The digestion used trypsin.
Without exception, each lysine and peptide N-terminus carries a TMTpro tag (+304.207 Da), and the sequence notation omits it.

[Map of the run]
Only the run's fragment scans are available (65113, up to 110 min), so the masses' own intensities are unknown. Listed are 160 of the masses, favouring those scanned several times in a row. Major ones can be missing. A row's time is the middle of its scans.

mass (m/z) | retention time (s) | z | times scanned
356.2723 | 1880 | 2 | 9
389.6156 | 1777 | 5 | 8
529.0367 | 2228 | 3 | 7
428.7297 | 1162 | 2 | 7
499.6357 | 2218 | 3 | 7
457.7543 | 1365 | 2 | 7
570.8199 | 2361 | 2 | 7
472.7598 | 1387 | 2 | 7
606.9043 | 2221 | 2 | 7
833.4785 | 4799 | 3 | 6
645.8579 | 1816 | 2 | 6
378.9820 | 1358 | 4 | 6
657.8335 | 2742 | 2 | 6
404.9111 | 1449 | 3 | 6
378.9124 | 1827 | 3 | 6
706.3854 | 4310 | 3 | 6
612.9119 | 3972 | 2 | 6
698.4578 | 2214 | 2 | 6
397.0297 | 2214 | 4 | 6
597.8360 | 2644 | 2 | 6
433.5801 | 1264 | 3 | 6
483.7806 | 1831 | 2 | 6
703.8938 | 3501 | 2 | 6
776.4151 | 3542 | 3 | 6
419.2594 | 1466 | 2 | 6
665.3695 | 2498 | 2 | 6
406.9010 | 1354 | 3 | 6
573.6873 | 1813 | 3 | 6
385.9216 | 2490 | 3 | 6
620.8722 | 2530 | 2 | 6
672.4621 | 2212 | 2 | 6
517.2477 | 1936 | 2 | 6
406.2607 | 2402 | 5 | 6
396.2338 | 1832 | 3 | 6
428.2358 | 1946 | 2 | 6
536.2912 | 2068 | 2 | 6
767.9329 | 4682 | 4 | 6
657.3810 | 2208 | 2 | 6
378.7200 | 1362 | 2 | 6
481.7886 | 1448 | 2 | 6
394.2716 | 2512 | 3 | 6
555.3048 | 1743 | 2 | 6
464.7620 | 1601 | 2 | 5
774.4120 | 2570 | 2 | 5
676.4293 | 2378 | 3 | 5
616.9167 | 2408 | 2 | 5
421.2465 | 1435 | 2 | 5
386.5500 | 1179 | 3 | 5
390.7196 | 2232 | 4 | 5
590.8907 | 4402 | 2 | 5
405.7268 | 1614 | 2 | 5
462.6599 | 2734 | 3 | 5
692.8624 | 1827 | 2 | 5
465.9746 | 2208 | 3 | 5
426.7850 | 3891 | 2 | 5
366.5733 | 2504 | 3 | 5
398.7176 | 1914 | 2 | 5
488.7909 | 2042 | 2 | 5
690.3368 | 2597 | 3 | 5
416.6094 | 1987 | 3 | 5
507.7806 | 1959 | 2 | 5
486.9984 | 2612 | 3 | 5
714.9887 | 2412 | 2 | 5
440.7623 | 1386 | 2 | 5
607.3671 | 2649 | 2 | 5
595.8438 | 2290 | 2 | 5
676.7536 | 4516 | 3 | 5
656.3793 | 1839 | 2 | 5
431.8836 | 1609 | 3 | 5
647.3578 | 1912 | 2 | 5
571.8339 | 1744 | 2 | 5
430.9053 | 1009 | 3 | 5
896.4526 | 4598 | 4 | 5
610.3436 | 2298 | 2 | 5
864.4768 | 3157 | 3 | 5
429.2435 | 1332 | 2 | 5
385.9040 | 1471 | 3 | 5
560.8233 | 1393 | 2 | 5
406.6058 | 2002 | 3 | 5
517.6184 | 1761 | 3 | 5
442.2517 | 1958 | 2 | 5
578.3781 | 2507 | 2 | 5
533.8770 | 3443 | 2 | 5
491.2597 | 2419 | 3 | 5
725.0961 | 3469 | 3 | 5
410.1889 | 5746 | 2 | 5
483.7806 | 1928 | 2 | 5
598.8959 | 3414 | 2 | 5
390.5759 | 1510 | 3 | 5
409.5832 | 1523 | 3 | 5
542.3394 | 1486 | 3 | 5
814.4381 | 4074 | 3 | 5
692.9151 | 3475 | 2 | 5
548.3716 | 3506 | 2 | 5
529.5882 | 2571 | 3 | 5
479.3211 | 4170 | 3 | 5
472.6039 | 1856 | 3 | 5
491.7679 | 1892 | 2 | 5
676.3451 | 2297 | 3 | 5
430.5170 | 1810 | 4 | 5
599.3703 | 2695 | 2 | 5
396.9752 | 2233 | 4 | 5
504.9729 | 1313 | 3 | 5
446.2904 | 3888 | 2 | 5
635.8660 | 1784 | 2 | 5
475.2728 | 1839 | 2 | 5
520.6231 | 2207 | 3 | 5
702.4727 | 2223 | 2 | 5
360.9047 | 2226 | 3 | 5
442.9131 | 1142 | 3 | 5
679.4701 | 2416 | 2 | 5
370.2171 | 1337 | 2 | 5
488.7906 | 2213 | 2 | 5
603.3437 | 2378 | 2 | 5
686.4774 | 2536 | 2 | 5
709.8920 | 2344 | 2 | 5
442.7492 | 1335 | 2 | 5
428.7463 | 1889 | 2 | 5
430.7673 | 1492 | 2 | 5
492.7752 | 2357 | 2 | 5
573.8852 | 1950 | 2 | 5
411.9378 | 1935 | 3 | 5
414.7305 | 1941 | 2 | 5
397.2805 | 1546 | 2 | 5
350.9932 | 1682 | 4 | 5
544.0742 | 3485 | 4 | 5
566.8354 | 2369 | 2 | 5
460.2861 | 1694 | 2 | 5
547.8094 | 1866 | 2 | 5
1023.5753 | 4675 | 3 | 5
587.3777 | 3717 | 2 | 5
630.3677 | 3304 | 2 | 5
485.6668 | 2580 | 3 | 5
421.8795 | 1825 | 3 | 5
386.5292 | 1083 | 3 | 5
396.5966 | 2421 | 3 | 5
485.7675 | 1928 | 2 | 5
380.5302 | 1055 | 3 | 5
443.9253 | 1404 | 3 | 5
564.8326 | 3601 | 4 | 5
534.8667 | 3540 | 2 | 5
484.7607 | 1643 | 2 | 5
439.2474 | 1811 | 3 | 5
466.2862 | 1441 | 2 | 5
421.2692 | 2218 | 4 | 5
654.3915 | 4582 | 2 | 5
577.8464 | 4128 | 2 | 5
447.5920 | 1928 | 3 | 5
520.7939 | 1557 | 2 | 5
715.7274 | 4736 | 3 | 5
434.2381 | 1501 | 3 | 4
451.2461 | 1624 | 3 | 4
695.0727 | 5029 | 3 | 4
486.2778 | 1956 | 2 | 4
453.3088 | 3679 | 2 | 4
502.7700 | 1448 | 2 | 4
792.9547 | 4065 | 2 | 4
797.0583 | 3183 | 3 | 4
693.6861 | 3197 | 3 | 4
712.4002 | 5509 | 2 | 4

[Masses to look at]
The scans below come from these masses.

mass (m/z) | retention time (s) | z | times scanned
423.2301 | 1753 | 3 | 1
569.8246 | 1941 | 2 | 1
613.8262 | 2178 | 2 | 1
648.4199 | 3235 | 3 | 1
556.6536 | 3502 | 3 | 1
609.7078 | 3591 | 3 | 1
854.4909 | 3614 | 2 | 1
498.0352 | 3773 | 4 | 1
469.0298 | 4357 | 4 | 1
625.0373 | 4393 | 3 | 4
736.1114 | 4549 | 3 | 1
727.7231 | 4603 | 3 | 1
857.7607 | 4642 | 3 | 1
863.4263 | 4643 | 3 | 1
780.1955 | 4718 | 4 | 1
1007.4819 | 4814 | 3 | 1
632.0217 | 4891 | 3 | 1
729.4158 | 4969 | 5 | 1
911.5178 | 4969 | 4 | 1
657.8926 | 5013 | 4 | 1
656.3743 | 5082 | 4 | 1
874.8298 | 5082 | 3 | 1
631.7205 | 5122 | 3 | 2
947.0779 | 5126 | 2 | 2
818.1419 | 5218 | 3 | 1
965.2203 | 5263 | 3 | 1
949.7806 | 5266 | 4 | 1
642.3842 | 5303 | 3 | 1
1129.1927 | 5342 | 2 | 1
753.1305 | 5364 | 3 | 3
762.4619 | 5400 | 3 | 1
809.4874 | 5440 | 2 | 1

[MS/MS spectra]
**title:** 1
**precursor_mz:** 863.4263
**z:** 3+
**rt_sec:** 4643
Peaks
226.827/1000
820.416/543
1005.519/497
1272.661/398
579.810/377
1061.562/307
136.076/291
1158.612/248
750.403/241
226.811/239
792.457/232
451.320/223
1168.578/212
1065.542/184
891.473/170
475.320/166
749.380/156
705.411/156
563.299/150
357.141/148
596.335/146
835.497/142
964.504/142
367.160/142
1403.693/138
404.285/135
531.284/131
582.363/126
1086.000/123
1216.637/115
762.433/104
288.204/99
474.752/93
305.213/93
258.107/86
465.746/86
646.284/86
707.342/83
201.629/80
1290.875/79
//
Peptide: VATEGEGGYM[Oxidation]GGPPGDLYVEIR picked at isotope +1
Match confidence: confident
Annotation:
1005.519  b8
1272.661  y12
579.810  y10^2+
1061.562  y9
136.076  Y immonium
1158.612  y10
792.457  y6
1168.578  b9
891.473  b6
475.320  b2
705.411  b4
964.504  y8
367.160  int. PPGD
404.285  b1
531.284  y9^2+
762.433  b5
288.204  y2
305.213  tag ion

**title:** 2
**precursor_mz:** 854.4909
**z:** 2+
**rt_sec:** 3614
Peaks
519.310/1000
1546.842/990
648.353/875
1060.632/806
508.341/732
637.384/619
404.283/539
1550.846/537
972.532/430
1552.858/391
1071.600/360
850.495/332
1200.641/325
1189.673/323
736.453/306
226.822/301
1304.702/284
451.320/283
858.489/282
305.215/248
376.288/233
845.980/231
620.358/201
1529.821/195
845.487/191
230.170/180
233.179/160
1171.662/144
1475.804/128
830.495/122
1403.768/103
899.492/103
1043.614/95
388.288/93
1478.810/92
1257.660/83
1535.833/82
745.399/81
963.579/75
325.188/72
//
Peptide: VDEPLNVEGK
Match confidence: confident
Annotation:
519.310  b2
648.353  b3
1060.632  y7
508.341  y2
637.384  y3
404.283  b1
972.532  b6
1071.600  b7
850.495  y5
1200.641  b8
1189.673  y8
736.453  y4
1304.702  y9
451.320  y1
858.489  b5
305.215  tag ion
376.288  a1
845.980  prec-NH3^2+
620.358  a3
845.487  prec-H2O^2+
1171.662  y8-H2O
830.495  a5
1043.614  y7-NH3
1257.660  b9
745.399  b4
963.579  y6
325.188  int. PLN

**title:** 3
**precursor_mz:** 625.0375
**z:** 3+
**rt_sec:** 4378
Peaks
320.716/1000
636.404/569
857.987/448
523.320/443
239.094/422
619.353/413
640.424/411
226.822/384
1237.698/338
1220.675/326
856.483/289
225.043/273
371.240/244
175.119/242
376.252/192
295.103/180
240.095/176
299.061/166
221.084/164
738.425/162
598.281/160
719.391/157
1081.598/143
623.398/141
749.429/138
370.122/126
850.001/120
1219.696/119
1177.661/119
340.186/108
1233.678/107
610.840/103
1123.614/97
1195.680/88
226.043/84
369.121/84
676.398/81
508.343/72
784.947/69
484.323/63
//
Peptide: AFLPGSQIDLRPVR
Match confidence: probable
Annotation:
320.716  y5^2+
636.404  b3
523.320  b2
619.353  y11^2+
640.424  y5
1237.698  y11
1220.675  y11-NH3
371.240  y3
175.119  y1
376.252  b1
738.425  y6-NH3
598.281  int. PGSQID
623.398  y5-NH3
749.429  y13^2+
850.001  b13^2+
1219.696  y11-H2O
1233.678  b9
610.840  y11-NH3^2+
1123.614  y10-NH3

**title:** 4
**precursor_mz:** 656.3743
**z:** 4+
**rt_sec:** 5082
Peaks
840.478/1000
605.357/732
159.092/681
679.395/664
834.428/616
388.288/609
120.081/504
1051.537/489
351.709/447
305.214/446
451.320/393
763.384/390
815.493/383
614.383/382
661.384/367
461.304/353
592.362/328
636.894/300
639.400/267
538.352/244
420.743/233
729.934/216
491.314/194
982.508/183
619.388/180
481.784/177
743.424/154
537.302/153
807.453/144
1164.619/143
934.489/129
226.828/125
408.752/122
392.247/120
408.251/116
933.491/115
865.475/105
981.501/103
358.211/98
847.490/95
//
Peptide: SVTSWADLWKPEYK
Match confidence: confident
Annotation:
840.478  y4
159.092  W immonium
679.395  b4
1051.537  b7
305.214  tag ion
451.320  y1
614.383  y2
661.384  b4-H2O
592.362  b3
636.894  y5^2+
420.743  y4^2+
729.934  y6^2+
491.314  b2
619.388  int. WK
743.424  y3
1164.619  b8
392.247  b1
865.475  b5

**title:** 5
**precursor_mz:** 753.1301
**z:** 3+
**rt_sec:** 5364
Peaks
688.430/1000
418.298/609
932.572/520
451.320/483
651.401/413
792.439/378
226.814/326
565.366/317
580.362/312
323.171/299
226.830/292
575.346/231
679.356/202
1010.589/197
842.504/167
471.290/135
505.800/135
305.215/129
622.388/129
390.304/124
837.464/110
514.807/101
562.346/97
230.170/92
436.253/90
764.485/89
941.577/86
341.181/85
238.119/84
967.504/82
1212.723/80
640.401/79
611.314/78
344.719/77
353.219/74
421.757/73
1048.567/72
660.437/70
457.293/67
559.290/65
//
Peptide: GVNLPGVSIALPALAEK
Match confidence: confident
Annotation:
688.430  b4
932.572  y6
451.320  y1
651.401  y3
580.362  y2
575.346  b3
1010.589  b8-H2O
842.504  b6
305.215  tag ion
562.346  y2-H2O
764.485  y4
941.577  b7
341.181  int. PGVS
1212.723  b10
353.219  int. ALPA
660.437  a4

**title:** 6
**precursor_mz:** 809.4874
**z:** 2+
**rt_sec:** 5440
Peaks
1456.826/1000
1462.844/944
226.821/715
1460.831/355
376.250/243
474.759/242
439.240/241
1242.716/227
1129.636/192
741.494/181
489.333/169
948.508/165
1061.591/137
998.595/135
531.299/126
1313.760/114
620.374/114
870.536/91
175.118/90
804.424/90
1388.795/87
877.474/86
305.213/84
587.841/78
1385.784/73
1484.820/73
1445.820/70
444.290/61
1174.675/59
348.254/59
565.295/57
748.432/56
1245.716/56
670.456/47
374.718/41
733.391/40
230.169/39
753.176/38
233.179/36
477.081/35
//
Peptide: ALMQEALLAVVR
Match confidence: confident
Annotation:
376.250  b1
1242.716  y11
1129.636  y10
741.494  y7
489.333  b2
948.508  b6
1061.591  b7
998.595  y9
620.374  b3
870.536  y8
175.118  y1
877.474  b5
305.213  tag ion
444.290  y4
1174.675  b8
348.254  a1
748.432  b4
1245.716  b9
670.456  y6

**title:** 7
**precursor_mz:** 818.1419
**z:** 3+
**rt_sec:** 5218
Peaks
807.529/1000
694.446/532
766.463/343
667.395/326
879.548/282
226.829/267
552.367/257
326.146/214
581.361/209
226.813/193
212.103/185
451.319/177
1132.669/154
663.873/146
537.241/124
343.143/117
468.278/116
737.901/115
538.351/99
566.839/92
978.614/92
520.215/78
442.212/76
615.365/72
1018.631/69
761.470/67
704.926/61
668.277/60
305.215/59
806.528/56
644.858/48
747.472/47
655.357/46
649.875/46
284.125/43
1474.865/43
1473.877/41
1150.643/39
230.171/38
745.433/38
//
Peptide: YLLLPNNPNMVIVDTK
Match confidence: confident
Annotation:
807.529  b4
694.446  b3
766.463  y4
667.395  y3
879.548  y5
552.367  y2
326.146  int. PNN
581.361  b2
212.103  int. PN
451.319  y1
1132.669  b7
537.241  int. PNNPN
343.143  int. PNM
468.278  b1
978.614  y6
442.212  int. PNMV
1018.631  b6
668.277  int. PNNPNM
305.215  tag ion

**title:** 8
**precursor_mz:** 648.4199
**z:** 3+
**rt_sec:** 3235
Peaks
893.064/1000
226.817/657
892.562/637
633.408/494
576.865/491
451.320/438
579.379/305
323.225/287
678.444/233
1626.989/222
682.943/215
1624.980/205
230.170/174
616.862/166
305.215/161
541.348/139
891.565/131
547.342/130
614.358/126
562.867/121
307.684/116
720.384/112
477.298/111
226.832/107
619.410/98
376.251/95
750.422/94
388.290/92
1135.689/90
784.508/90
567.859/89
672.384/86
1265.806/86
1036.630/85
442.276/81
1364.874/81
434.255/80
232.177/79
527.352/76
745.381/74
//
Peptide: AKVSSAIVQK
Match confidence: confident
Annotation:
633.408  b7^2+
576.865  b6^2+
451.320  y1
579.379  y2
678.444  y3
682.943  b8^2+
305.215  tag ion
541.348  b5^2+
619.410  int. KVS
376.251  b1
784.508  y9^2+
567.859  b6-H2O^2+
1265.806  b7
1036.630  y7
1364.874  b8

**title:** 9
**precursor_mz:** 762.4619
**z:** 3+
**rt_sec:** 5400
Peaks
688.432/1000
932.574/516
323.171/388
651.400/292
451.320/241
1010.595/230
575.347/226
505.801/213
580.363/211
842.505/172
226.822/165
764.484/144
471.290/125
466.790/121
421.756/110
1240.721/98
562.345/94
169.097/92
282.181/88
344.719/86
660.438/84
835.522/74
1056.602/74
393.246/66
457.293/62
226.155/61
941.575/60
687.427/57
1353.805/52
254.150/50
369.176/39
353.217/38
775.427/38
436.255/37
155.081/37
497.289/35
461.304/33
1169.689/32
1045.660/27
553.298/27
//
Compared with scan 5, this peptide measures about 28.00 Da heavier. The peaks in common include scan 5's b4, b6, b7, y1, y2, y3, y4 and y6. Shifted by that mass: that scan's b10 to 1240.721.
Peptide: GVNLPGVS[Formyl]IALPALAEK
Match confidence: probable
Annotation:
688.432  b4
932.574  y6
651.400  y3
451.320  y1
575.347  b3
580.363  y2
842.505  b6
764.484  y4
466.790  y6^2+
1240.721  b10
169.097  int. PA
282.181  int. ALP
660.438  a4
835.522  y5
1056.602  b8
941.575  b7
1353.805  b11
254.150  int. PGV
369.176  int. PGVS[Formyl]
353.217  int. ALPA
155.081  int. PG
461.304  b2
1169.689  b9
1045.660  y7
553.298  int. PGVS[Formyl]IA

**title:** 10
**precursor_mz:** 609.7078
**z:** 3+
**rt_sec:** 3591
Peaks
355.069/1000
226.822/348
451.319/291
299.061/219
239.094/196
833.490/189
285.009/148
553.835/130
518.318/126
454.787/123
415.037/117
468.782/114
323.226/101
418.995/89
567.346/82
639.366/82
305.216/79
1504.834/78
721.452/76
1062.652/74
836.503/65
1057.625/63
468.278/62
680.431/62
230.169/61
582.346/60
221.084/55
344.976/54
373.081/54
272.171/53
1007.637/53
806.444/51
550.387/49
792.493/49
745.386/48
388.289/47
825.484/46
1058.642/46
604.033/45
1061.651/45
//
Peptide: RAFSGIVAGNVK
Match confidence: confident
Annotation:
451.319  y1
553.835  b8^2+
518.318  b7^2+
468.782  b6^2+
639.366  b10^2+
305.216  tag ion
721.452  y4
582.346  b9^2+
806.444  b5-NH3
550.387  y2
792.493  y5
604.033  prec-NH3^3+

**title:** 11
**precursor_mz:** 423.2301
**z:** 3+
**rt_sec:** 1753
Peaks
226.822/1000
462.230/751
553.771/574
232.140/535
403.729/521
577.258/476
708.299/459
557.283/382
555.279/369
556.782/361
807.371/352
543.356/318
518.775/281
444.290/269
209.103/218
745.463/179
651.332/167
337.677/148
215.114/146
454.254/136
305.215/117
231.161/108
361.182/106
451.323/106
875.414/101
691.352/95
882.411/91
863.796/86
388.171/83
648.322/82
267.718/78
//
Peptide: RVMDTEGR
Match confidence: confident
Annotation:
462.230  y4
232.140  y2
403.729  b4^2+
577.258  y5
708.299  y6
807.371  y7
543.356  b2-NH3
518.775  b6^2+
215.114  y2-NH3
454.254  b5^2+
305.215  tag ion
231.161  b1^2+
361.182  y3

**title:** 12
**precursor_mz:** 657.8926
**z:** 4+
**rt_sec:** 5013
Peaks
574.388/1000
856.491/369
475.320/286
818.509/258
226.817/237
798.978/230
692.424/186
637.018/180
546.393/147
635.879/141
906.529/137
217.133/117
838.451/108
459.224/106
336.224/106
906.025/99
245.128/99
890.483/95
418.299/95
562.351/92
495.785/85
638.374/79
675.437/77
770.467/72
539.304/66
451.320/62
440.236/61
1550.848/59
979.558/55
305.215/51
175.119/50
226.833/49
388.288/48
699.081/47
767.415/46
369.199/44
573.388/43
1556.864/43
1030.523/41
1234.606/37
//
Peptide: IGVPFVDGGVIKAEVVAHGR
Match confidence: confident
Annotation:
574.388  b3
856.491  y14^2+
475.320  b2
818.509  b5
798.978  y13^2+
692.424  y10^2+
546.393  a3
635.879  y9^2+
906.529  y15^2+ iso1
217.133  int. PF-CO
838.451  y8
459.224  int. PFVD
906.025  y15^2+
245.128  int. PF
418.299  b1
638.374  y6
770.467  y12^2+
539.304  y5
440.236  y4
979.558  y16^2+
305.215  tag ion
175.119  y1
767.415  y7
369.199  y3

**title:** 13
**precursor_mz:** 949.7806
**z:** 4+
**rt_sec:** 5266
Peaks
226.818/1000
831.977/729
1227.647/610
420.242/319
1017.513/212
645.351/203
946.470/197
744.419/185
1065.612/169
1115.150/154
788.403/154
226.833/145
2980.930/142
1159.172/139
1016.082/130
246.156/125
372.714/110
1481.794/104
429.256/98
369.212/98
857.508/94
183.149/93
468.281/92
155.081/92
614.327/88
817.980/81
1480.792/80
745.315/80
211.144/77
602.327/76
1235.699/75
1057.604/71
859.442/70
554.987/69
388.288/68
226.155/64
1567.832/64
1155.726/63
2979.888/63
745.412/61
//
Peptide: DPQVLMNQKPGTLVVSPGVPLASAWIQDAR
Match confidence: confident
Annotation:
831.977  b9^2+
1227.647  y11
420.242  b1
1017.513  y9
645.351  b3
946.470  y8
744.419  b4
1065.612  b14^2+
1115.150  b15^2+
788.403  y6
1016.082  b13^2+
246.156  y2
1481.794  y14 iso1
369.212  int. PGTL
857.508  b5
183.149  int. PL-CO
468.281  int. PGTLV
155.081  int. PG
614.327  y11^2+
1480.792  y14
211.144  int. PL
602.327  y5
1235.699  b18^2+
859.442  y7
1567.832  y15

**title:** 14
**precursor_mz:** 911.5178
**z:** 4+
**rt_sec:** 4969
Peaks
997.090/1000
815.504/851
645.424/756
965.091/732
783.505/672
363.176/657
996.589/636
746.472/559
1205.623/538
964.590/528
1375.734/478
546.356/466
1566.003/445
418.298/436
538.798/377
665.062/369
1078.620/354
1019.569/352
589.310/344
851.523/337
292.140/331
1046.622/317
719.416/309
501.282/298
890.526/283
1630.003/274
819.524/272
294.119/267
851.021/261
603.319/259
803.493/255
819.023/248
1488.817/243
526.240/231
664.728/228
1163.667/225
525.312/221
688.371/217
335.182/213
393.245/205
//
Peptide: IQVTGSEGELGIYPGHAPLLTAIKPGM[Oxidation]IR
Match confidence: confident
Annotation:
997.090  y16^2+ iso1
815.504  y12^2+
645.424  b3
965.091  y16-CH4SO^2+ iso1
783.505  y12-CH4SO^2+
363.176  int. PGHA
996.589  y16^2+
746.472  b4
1205.623  b9
964.590  y16-CH4SO^2+
1375.734  b11
546.356  b2
1566.003  y12-CH4SO
418.298  b1
665.062  y16^3+ iso1
1019.569  b7
589.310  y5
851.523  y13^2+ iso1
292.140  int. PGH
890.526  b6
1630.003  y12
819.524  y13-CH4SO^2+ iso1
851.021  y13^2+
803.493  b5
819.023  y13-CH4SO^2+
1488.817  b12
664.728  y16^3+
525.312  y5-CH4SO

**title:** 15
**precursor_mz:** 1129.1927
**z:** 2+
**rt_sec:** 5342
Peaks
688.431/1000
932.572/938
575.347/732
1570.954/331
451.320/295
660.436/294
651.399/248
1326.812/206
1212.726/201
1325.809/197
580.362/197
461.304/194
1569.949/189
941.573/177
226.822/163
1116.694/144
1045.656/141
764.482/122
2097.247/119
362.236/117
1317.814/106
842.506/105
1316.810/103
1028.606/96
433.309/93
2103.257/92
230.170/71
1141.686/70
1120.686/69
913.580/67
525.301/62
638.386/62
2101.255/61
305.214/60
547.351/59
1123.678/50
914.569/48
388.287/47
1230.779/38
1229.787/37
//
Same neutral mass as scan 5, in a different charge state and at about the same time. Recurring here: that scan's b6, b7, b10, y1, y2, y3, y4 and y6.
Peptide: GVNLPGVSIALPALAEK
Match confidence: confident
Annotation:
688.431  b4
932.572  y6
575.347  b3
1570.954  y13 iso1
451.320  y1
660.436  a4
651.399  y3
1326.812  b11 iso1
1212.726  b10
1325.809  b11
580.362  y2
461.304  b2
1569.949  y13
941.573  b7
1116.694  y8
1045.656  y7
764.482  y4
362.236  b1
1317.814  y10 iso1
842.506  b6
1316.810  y10
1028.606  b8
433.309  a2
1141.686  b9
1120.686  prec-NH3^2+
913.580  a7
525.301  int. PGVSIA
305.214  tag ion
547.351  a3
1123.678  b9-H2O
914.569  y6-H2O
1229.787  y9

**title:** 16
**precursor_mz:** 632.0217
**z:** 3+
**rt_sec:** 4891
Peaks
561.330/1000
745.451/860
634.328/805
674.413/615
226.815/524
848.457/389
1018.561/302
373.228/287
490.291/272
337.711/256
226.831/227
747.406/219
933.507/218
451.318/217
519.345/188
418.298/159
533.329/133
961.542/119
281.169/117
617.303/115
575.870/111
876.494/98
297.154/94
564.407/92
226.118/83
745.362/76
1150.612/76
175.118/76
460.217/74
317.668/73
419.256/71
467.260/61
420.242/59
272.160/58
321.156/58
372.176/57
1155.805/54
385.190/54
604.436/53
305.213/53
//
Peptide: NAALAMGLTLPQAYR
Match confidence: confident
Annotation:
561.330  b3
745.451  b5
634.328  y5
674.413  b4
848.457  y7
1018.561  y9
490.291  b2
747.406  y6
933.507  b7
533.329  a3
961.542  y8
617.303  y5-NH3
876.494  b6
297.154  int. PQA
226.118  int. PQ
175.118  y1
460.217  int. PQAY
317.668  y5^2+
419.256  b1
272.160  int. GLT
321.156  y2-NH3
305.213  tag ion

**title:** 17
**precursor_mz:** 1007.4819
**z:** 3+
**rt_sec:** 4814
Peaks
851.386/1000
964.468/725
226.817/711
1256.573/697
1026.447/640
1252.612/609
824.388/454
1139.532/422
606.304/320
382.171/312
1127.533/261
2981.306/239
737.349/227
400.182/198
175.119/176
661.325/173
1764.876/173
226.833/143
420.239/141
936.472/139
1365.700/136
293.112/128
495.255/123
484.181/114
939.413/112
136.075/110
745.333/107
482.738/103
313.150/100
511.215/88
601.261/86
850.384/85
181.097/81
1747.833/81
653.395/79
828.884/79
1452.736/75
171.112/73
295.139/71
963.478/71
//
Peptide: DGEMNIYEPTNSIIISDYGSNIDR
Match confidence: probable
Annotation:
851.386  b5
964.468  b6
1256.573  b8
1026.447  y9
1252.612  y11
824.388  y7
1139.532  y10
606.304  b3
1127.533  b7
737.349  b4
400.182  int. PTNS
175.119  y1
661.325  y6
1764.876  y16
420.239  b1
936.472  a6
1365.700  y12
293.112  int. YE
939.413  y8
136.075  Y immonium
313.150  int. PTN
1747.833  y16-NH3
1452.736  y13
295.139  int. PTN-H2O

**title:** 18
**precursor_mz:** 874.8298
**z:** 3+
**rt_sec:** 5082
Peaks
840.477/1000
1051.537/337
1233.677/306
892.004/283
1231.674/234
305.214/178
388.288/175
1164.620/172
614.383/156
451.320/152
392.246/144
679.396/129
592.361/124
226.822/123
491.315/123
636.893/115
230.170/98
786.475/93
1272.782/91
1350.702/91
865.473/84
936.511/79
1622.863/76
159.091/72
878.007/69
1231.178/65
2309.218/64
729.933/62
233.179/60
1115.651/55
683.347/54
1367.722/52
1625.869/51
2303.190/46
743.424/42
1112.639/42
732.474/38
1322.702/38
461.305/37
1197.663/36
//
The same neutral mass as scan 4, at another charge and at about the same time. Shared peaks include scan 4's b7, b8, y1, y2, y3, y4, y5^2+ and y6^2+.
Peptide: SVTSWADLWKPEYK
Match confidence: confident
Annotation:
840.477  y4
1051.537  b7
892.004  b10^2+
305.214  tag ion
1164.620  b8
614.383  y2
451.320  y1
392.246  b1
679.396  b4
592.361  b3
491.315  b2
636.893  y5^2+
786.475  y7^2+
1272.782  y5
1350.702  b9
865.473  b5
936.511  b6
159.091  W immonium
729.933  y6^2+
743.424  y3
732.474  int. LWK
1322.702  a9

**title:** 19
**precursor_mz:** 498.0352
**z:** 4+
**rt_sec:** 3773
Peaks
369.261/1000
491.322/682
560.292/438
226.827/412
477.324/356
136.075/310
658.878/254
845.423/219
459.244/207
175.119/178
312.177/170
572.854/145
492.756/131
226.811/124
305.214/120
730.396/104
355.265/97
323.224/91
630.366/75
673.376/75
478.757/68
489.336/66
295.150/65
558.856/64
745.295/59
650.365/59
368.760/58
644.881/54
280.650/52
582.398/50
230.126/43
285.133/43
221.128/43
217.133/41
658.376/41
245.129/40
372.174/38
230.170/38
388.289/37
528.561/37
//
Peptide: KPFYDGLTFHR
Match confidence: confident
Annotation:
369.261  b1^2+
491.322  b3^2+
560.292  y4
136.075  Y immonium
658.878  b6^2+
845.423  y7
459.244  y3
175.119  y1
312.177  y2
572.854  b4^2+
305.214  tag ion
730.396  y6
630.366  b5^2+
673.376  y5
295.150  y2-NH3
650.365  b6-NH3^2+
280.650  y4^2+
230.126  y3^2+
285.133  int. FH
217.133  int. PF-CO
245.129  int. PF

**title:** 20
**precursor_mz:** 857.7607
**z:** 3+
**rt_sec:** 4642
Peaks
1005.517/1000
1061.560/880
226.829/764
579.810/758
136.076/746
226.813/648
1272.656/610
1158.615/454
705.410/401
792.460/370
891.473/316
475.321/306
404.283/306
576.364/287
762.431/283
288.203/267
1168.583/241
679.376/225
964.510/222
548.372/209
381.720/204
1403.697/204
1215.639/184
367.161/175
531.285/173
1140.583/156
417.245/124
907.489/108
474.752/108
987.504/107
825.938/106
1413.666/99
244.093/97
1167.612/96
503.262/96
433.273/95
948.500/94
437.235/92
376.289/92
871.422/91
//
Peptide: VATEGEGGYMGGPPGDLYVEIR
Match confidence: confident
Annotation:
1005.517  b8
1061.560  y9
579.810  y10^2+
136.076  Y immonium
1272.656  y12
1158.615  y10
705.410  b4
792.460  y6
891.473  b6
475.321  b2
404.283  b1
576.364  b3
762.431  b5
288.203  y2
1168.583  b9
679.376  y5
964.510  y8
548.372  a3
1403.697  y13
1215.639  y11
367.161  int. PPGD
531.285  y9^2+
1140.583  a9
417.245  y3
907.489  y7
987.504  b8-H2O
1413.666  b12
244.093  int. GEG
948.500  b7
376.289  a1

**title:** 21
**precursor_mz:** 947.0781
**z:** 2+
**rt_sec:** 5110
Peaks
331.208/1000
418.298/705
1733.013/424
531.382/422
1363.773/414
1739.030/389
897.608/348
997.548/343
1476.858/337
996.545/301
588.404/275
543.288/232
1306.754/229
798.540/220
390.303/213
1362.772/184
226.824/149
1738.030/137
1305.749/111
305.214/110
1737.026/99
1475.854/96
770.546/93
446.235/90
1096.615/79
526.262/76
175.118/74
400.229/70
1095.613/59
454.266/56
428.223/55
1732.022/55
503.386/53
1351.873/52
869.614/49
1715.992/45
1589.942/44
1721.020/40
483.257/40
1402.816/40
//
Peptide: LLGPIVPGTVVPN[Deamidated]GVR
Match confidence: confident
Annotation:
331.208  y3
418.298  b1
531.382  b2
897.608  b6
997.548  y10 iso1
996.545  y10
588.404  b3
543.288  y5
798.540  b5
390.303  a1
1362.772  y14
1305.749  y13
305.214  tag ion
1475.854  y15
770.546  a5
446.235  y4
1096.615  y11 iso1
526.262  y5-NH3
175.118  y1
1095.613  y11
454.266  int. PGTVV
428.223  y4-H2O
503.386  a2
869.614  a6

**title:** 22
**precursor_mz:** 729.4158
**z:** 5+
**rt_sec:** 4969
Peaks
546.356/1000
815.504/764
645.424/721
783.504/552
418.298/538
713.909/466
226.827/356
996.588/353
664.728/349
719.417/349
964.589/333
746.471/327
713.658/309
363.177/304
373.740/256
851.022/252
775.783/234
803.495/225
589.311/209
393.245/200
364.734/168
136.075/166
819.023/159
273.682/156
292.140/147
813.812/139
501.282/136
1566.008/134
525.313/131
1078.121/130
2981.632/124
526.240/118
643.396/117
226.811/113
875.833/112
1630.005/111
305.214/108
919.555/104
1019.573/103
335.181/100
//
The same neutral mass as scan 14, at another charge and at about the same time. Recurring here: that scan's b5, b7, y5, y12, y12^2+, y13^2+, y16^2+ and y16^3+.
Peptide: IQVTGSEGELGIYPGHAPLLTAIKPGM[Oxidation]IR
Match confidence: probable
Annotation:
546.356  b2
815.504  y12^2+
645.424  b3
783.504  y12-CH4SO^2+
418.298  b1
996.588  y16^2+
664.728  y16^3+
964.589  y16-CH4SO^2+
746.471  b4
363.177  int. PGHA
851.022  y13^2+
775.783  y19^3+
803.495  b5
589.311  y5
136.075  Y immonium
819.023  y13-CH4SO^2+
292.140  int. PGH
1566.008  y12-CH4SO
525.313  y5-CH4SO
1078.121  y17^2+
1630.005  y12
305.214  tag ion
919.555  y14^2+
1019.573  b7

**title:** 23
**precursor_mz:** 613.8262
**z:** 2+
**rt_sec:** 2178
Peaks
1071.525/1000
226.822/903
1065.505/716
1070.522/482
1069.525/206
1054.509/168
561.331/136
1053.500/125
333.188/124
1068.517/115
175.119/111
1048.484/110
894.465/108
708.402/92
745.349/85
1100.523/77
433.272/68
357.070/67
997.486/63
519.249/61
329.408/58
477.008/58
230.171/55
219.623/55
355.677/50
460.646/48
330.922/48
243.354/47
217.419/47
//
Peptide: GAQFGESAR
Match confidence: probable
Annotation:
561.331  b3
333.188  y3
175.119  y1
894.465  b6
708.402  b4
433.272  b2
519.249  y5

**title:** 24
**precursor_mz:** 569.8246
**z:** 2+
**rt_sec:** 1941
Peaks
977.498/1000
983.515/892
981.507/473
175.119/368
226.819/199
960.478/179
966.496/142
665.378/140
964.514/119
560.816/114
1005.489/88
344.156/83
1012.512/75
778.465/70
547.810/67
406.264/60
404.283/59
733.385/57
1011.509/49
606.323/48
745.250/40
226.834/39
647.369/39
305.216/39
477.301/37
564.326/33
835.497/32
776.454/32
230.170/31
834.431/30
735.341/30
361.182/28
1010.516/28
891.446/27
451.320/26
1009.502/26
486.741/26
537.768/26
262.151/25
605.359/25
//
Peptide: TASTIGER
Match confidence: confident
Annotation:
175.119  y1
665.378  b4
964.514  b7
560.816  prec-H2O^2+
344.156  y3-NH3
778.465  b5
406.264  b1
733.385  y7
647.369  b4-H2O
305.216  tag ion
477.301  b2
564.326  b3
835.497  b6
361.182  y3

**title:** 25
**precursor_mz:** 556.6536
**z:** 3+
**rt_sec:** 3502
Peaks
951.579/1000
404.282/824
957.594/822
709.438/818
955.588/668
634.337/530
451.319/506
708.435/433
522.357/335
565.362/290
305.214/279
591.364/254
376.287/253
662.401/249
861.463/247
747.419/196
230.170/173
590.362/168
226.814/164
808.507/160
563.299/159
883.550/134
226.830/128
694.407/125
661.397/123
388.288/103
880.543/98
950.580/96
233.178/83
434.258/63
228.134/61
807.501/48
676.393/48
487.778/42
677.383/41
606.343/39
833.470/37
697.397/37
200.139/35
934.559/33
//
Peptide: EEALNLENK
Match confidence: confident
Annotation:
634.337  b3
451.319  y1
565.362  y2
305.214  tag ion
861.463  b5
747.419  b4
563.299  b2
694.407  y3
434.258  b1
676.393  y3-H2O
677.383  y3-NH3
606.343  a3
833.470  a5

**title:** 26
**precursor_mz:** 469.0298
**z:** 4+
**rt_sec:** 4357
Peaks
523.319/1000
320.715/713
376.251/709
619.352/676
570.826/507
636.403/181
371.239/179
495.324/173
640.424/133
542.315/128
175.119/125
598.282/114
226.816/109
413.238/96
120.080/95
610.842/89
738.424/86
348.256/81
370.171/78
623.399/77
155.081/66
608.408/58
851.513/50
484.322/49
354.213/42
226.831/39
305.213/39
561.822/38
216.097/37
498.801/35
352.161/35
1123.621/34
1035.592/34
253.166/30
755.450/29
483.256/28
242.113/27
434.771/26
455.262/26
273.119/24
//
The same neutral mass as scan 3, in a different charge state and at about the same time. Shared peaks include scan 3's b1, b2, b3, y1, y3, y5, y5^2+ and y11^2+.
Peptide: AFLPGSQIDLRPVR
Match confidence: confident
Annotation:
523.319  b2
320.715  y5^2+
376.251  b1
619.352  y11^2+
570.826  y10^2+
636.403  b3
371.239  y3
495.324  a2
640.424  y5
542.315  y9^2+
175.119  y1
598.282  int. PGSQID
413.238  y11^3+
120.080  F immonium
610.842  y11-NH3^2+
738.424  y6-NH3
348.256  a1
370.171  int. PGSQ
623.399  y5-NH3
155.081  int. PG
608.408  a3
851.513  y7-NH3
354.213  y3-NH3
305.213  tag ion
561.822  y10-H2O^2+
216.097  int. SQ
498.801  y8^2+
1123.621  y10-NH3
755.450  y6
483.256  int. PGSQI
242.113  int. PGS
434.771  y7^2+
273.119  int. GSQ

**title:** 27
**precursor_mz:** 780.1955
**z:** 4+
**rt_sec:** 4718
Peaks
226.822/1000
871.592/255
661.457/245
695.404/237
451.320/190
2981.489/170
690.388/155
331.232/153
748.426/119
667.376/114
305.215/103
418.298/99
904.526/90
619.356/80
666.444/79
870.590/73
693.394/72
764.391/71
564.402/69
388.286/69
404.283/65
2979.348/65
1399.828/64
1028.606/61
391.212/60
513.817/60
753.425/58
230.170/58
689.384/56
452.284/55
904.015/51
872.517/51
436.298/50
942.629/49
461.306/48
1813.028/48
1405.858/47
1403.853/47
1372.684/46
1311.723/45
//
Peptide: not identified

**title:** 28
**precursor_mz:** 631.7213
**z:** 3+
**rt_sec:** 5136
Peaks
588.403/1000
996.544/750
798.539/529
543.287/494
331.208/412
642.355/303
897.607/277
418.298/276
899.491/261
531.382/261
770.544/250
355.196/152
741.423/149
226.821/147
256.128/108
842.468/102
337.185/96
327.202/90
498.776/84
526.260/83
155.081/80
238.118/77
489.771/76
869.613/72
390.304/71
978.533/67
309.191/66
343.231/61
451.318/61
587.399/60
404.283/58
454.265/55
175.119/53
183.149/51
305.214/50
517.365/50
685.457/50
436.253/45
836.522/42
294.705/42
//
Same neutral mass as scan 21, in a different charge state and at about the same time. Shared peaks include that scan's b2, b3, b5, b6, y1, y3, y5 and y10.
Peptide: LLGPIVPGTVVPN[Deamidated]GVR
Match confidence: confident
Annotation:
588.403  b3
996.544  y10
798.539  b5
543.287  y5
331.208  y3
642.355  y6
897.607  b6
418.298  b1
899.491  y9
531.382  b2
770.544  a5
355.196  int. VPGT
741.423  y7
256.128  int. PGT
842.468  y8
498.776  y10^2+
526.260  y5-NH3
155.081  int. GP
238.118  int. PGT-H2O
489.771  y10-H2O^2+
869.613  a6
390.304  a1
978.533  y10-H2O
454.265  int. PGTVV
175.119  y1
305.214  tag ion
685.457  b4

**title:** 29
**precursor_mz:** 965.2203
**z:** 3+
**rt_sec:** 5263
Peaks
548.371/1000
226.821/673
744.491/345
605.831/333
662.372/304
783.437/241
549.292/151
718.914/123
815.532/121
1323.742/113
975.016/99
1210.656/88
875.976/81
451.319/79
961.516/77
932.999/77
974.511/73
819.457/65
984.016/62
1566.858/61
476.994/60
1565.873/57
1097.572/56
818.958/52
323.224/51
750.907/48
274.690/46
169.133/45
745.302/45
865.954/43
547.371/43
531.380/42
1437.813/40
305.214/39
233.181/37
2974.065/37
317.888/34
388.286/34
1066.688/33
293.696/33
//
Peptide: RFDTAAMLILEANNTIAPVPK
Match confidence: confident
Annotation:
548.371  y2
744.491  y4
605.831  b8^2+
662.372  b9^2+
783.437  b11^2+
549.292  b7^2+
718.914  b10^2+
815.532  y5
1323.742  b9
975.016  b15-NH3^2+
1210.656  b8
875.976  b13^2+
451.319  y1
932.999  b14^2+
974.511  b15-H2O^2+
819.457  b12^2+ iso1
1565.873  b11
1097.572  b7
818.958  b12^2+
274.690  y2^2+
305.214  tag ion

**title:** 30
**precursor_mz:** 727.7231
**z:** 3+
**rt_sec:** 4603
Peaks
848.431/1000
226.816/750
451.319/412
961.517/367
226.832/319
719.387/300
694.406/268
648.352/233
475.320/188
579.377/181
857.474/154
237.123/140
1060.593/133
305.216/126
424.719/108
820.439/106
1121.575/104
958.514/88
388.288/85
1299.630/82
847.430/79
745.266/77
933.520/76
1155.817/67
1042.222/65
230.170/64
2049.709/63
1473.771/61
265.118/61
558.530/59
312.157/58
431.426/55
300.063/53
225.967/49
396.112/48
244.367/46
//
Peptide: DLDAEIVYTYDQK
Match confidence: confident
Annotation:
848.431  b5
451.319  y1
961.517  b6
719.387  b4
694.406  y3
648.352  b3
579.377  y2
857.474  y4
237.123  int. YT-CO
1060.593  b7
305.216  tag ion
820.439  a5
1121.575  y6
958.514  y5
933.520  a6
265.118  int. YT

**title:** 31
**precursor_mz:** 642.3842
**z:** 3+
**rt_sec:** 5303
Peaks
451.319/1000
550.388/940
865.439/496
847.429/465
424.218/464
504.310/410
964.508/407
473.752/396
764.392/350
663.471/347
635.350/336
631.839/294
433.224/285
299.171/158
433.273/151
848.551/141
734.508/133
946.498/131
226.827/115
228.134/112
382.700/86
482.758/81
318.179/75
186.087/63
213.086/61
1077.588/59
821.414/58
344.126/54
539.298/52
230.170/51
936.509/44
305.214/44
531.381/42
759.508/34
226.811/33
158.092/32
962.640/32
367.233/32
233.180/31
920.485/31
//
Peptide: QAMETVINALVK
Match confidence: confident
Annotation:
451.319  y1
550.388  y2
865.439  b5
847.429  b5-H2O
504.310  b2
964.508  b6
764.392  b4
663.471  y3
635.350  b3
299.171  int. INA
433.273  b1
848.551  y5
734.508  y4
946.498  b6-H2O
228.134  int. IN
186.087  int. NA
1077.588  b7
936.509  a6
305.214  tag ion
158.092  int. NA-CO

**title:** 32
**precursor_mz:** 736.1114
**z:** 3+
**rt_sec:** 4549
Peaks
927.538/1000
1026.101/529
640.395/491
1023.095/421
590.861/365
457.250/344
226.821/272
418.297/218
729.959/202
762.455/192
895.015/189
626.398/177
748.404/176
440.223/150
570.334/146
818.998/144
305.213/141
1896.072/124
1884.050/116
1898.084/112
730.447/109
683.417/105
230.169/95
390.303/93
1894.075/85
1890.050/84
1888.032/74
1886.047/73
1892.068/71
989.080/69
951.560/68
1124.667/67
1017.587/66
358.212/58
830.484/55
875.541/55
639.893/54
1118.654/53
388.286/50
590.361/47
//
Peptide: ISQDKVPFILPANR
Match confidence: confident
Annotation:
927.538  y8
640.395  b6^2+
590.861  b5^2+
457.250  y4
418.297  b1
729.959  y10^2+
762.455  b8^2+
895.015  y13^2+
440.223  y4-NH3
570.334  y5
818.998  b9^2+
305.213  tag ion
683.417  y6
390.303  a1
358.212  int. PFI
830.484  y7
875.541  b10^2+

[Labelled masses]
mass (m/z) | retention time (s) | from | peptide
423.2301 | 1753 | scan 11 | RVMDTEGR
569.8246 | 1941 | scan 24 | TASTIGER
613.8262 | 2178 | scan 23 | GAQFGESAR
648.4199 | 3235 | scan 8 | AKVSSAIVQK
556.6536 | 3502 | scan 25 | EEALNLENK
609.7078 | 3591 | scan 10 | RAFSGIVAGNVK
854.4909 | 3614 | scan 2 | VDEPLNVEGK
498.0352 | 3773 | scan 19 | KPFYDGLTFHR
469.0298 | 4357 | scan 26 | AFLPGSQIDLRPVR
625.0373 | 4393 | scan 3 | AFLPGSQIDLRPVR
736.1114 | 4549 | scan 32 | ISQDKVPFILPANR
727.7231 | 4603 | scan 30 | DLDAEIVYTYDQK
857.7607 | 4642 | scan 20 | VATEGEGGYMGGPPGDLYVEIR
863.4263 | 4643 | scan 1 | VATEGEGGYM[Oxidation]GGPPGDLYVEIR picked at isotope +1
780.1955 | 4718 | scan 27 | unknown
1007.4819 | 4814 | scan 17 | DGEMNIYEPTNSIIISDYGSNIDR
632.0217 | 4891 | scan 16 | NAALAMGLTLPQAYR
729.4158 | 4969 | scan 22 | IQVTGSEGELGIYPGHAPLLTAIKPGM[Oxidation]IR
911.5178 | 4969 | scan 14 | IQVTGSEGELGIYPGHAPLLTAIKPGM[Oxidation]IR
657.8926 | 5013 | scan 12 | IGVPFVDGGVIKAEVVAHGR
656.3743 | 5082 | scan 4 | SVTSWADLWKPEYK
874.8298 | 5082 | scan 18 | SVTSWADLWKPEYK
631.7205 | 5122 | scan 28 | LLGPIVPGTVVPN[Deamidated]GVR
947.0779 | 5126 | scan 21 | LLGPIVPGTVVPN[Deamidated]GVR
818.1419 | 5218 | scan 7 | YLLLPNNPNMVIVDTK
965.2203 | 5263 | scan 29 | RFDTAAMLILEANNTIAPVPK
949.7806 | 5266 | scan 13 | DPQVLMNQKPGTLVVSPGVPLASAWIQDAR
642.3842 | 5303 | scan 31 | QAMETVINALVK
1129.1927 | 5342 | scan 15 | GVNLPGVSIALPALAEK
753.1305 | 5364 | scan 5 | GVNLPGVSIALPALAEK
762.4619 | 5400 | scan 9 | GVNLPGVS[Formyl]IALPALAEK
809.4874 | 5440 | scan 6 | ALMQEALLAVVR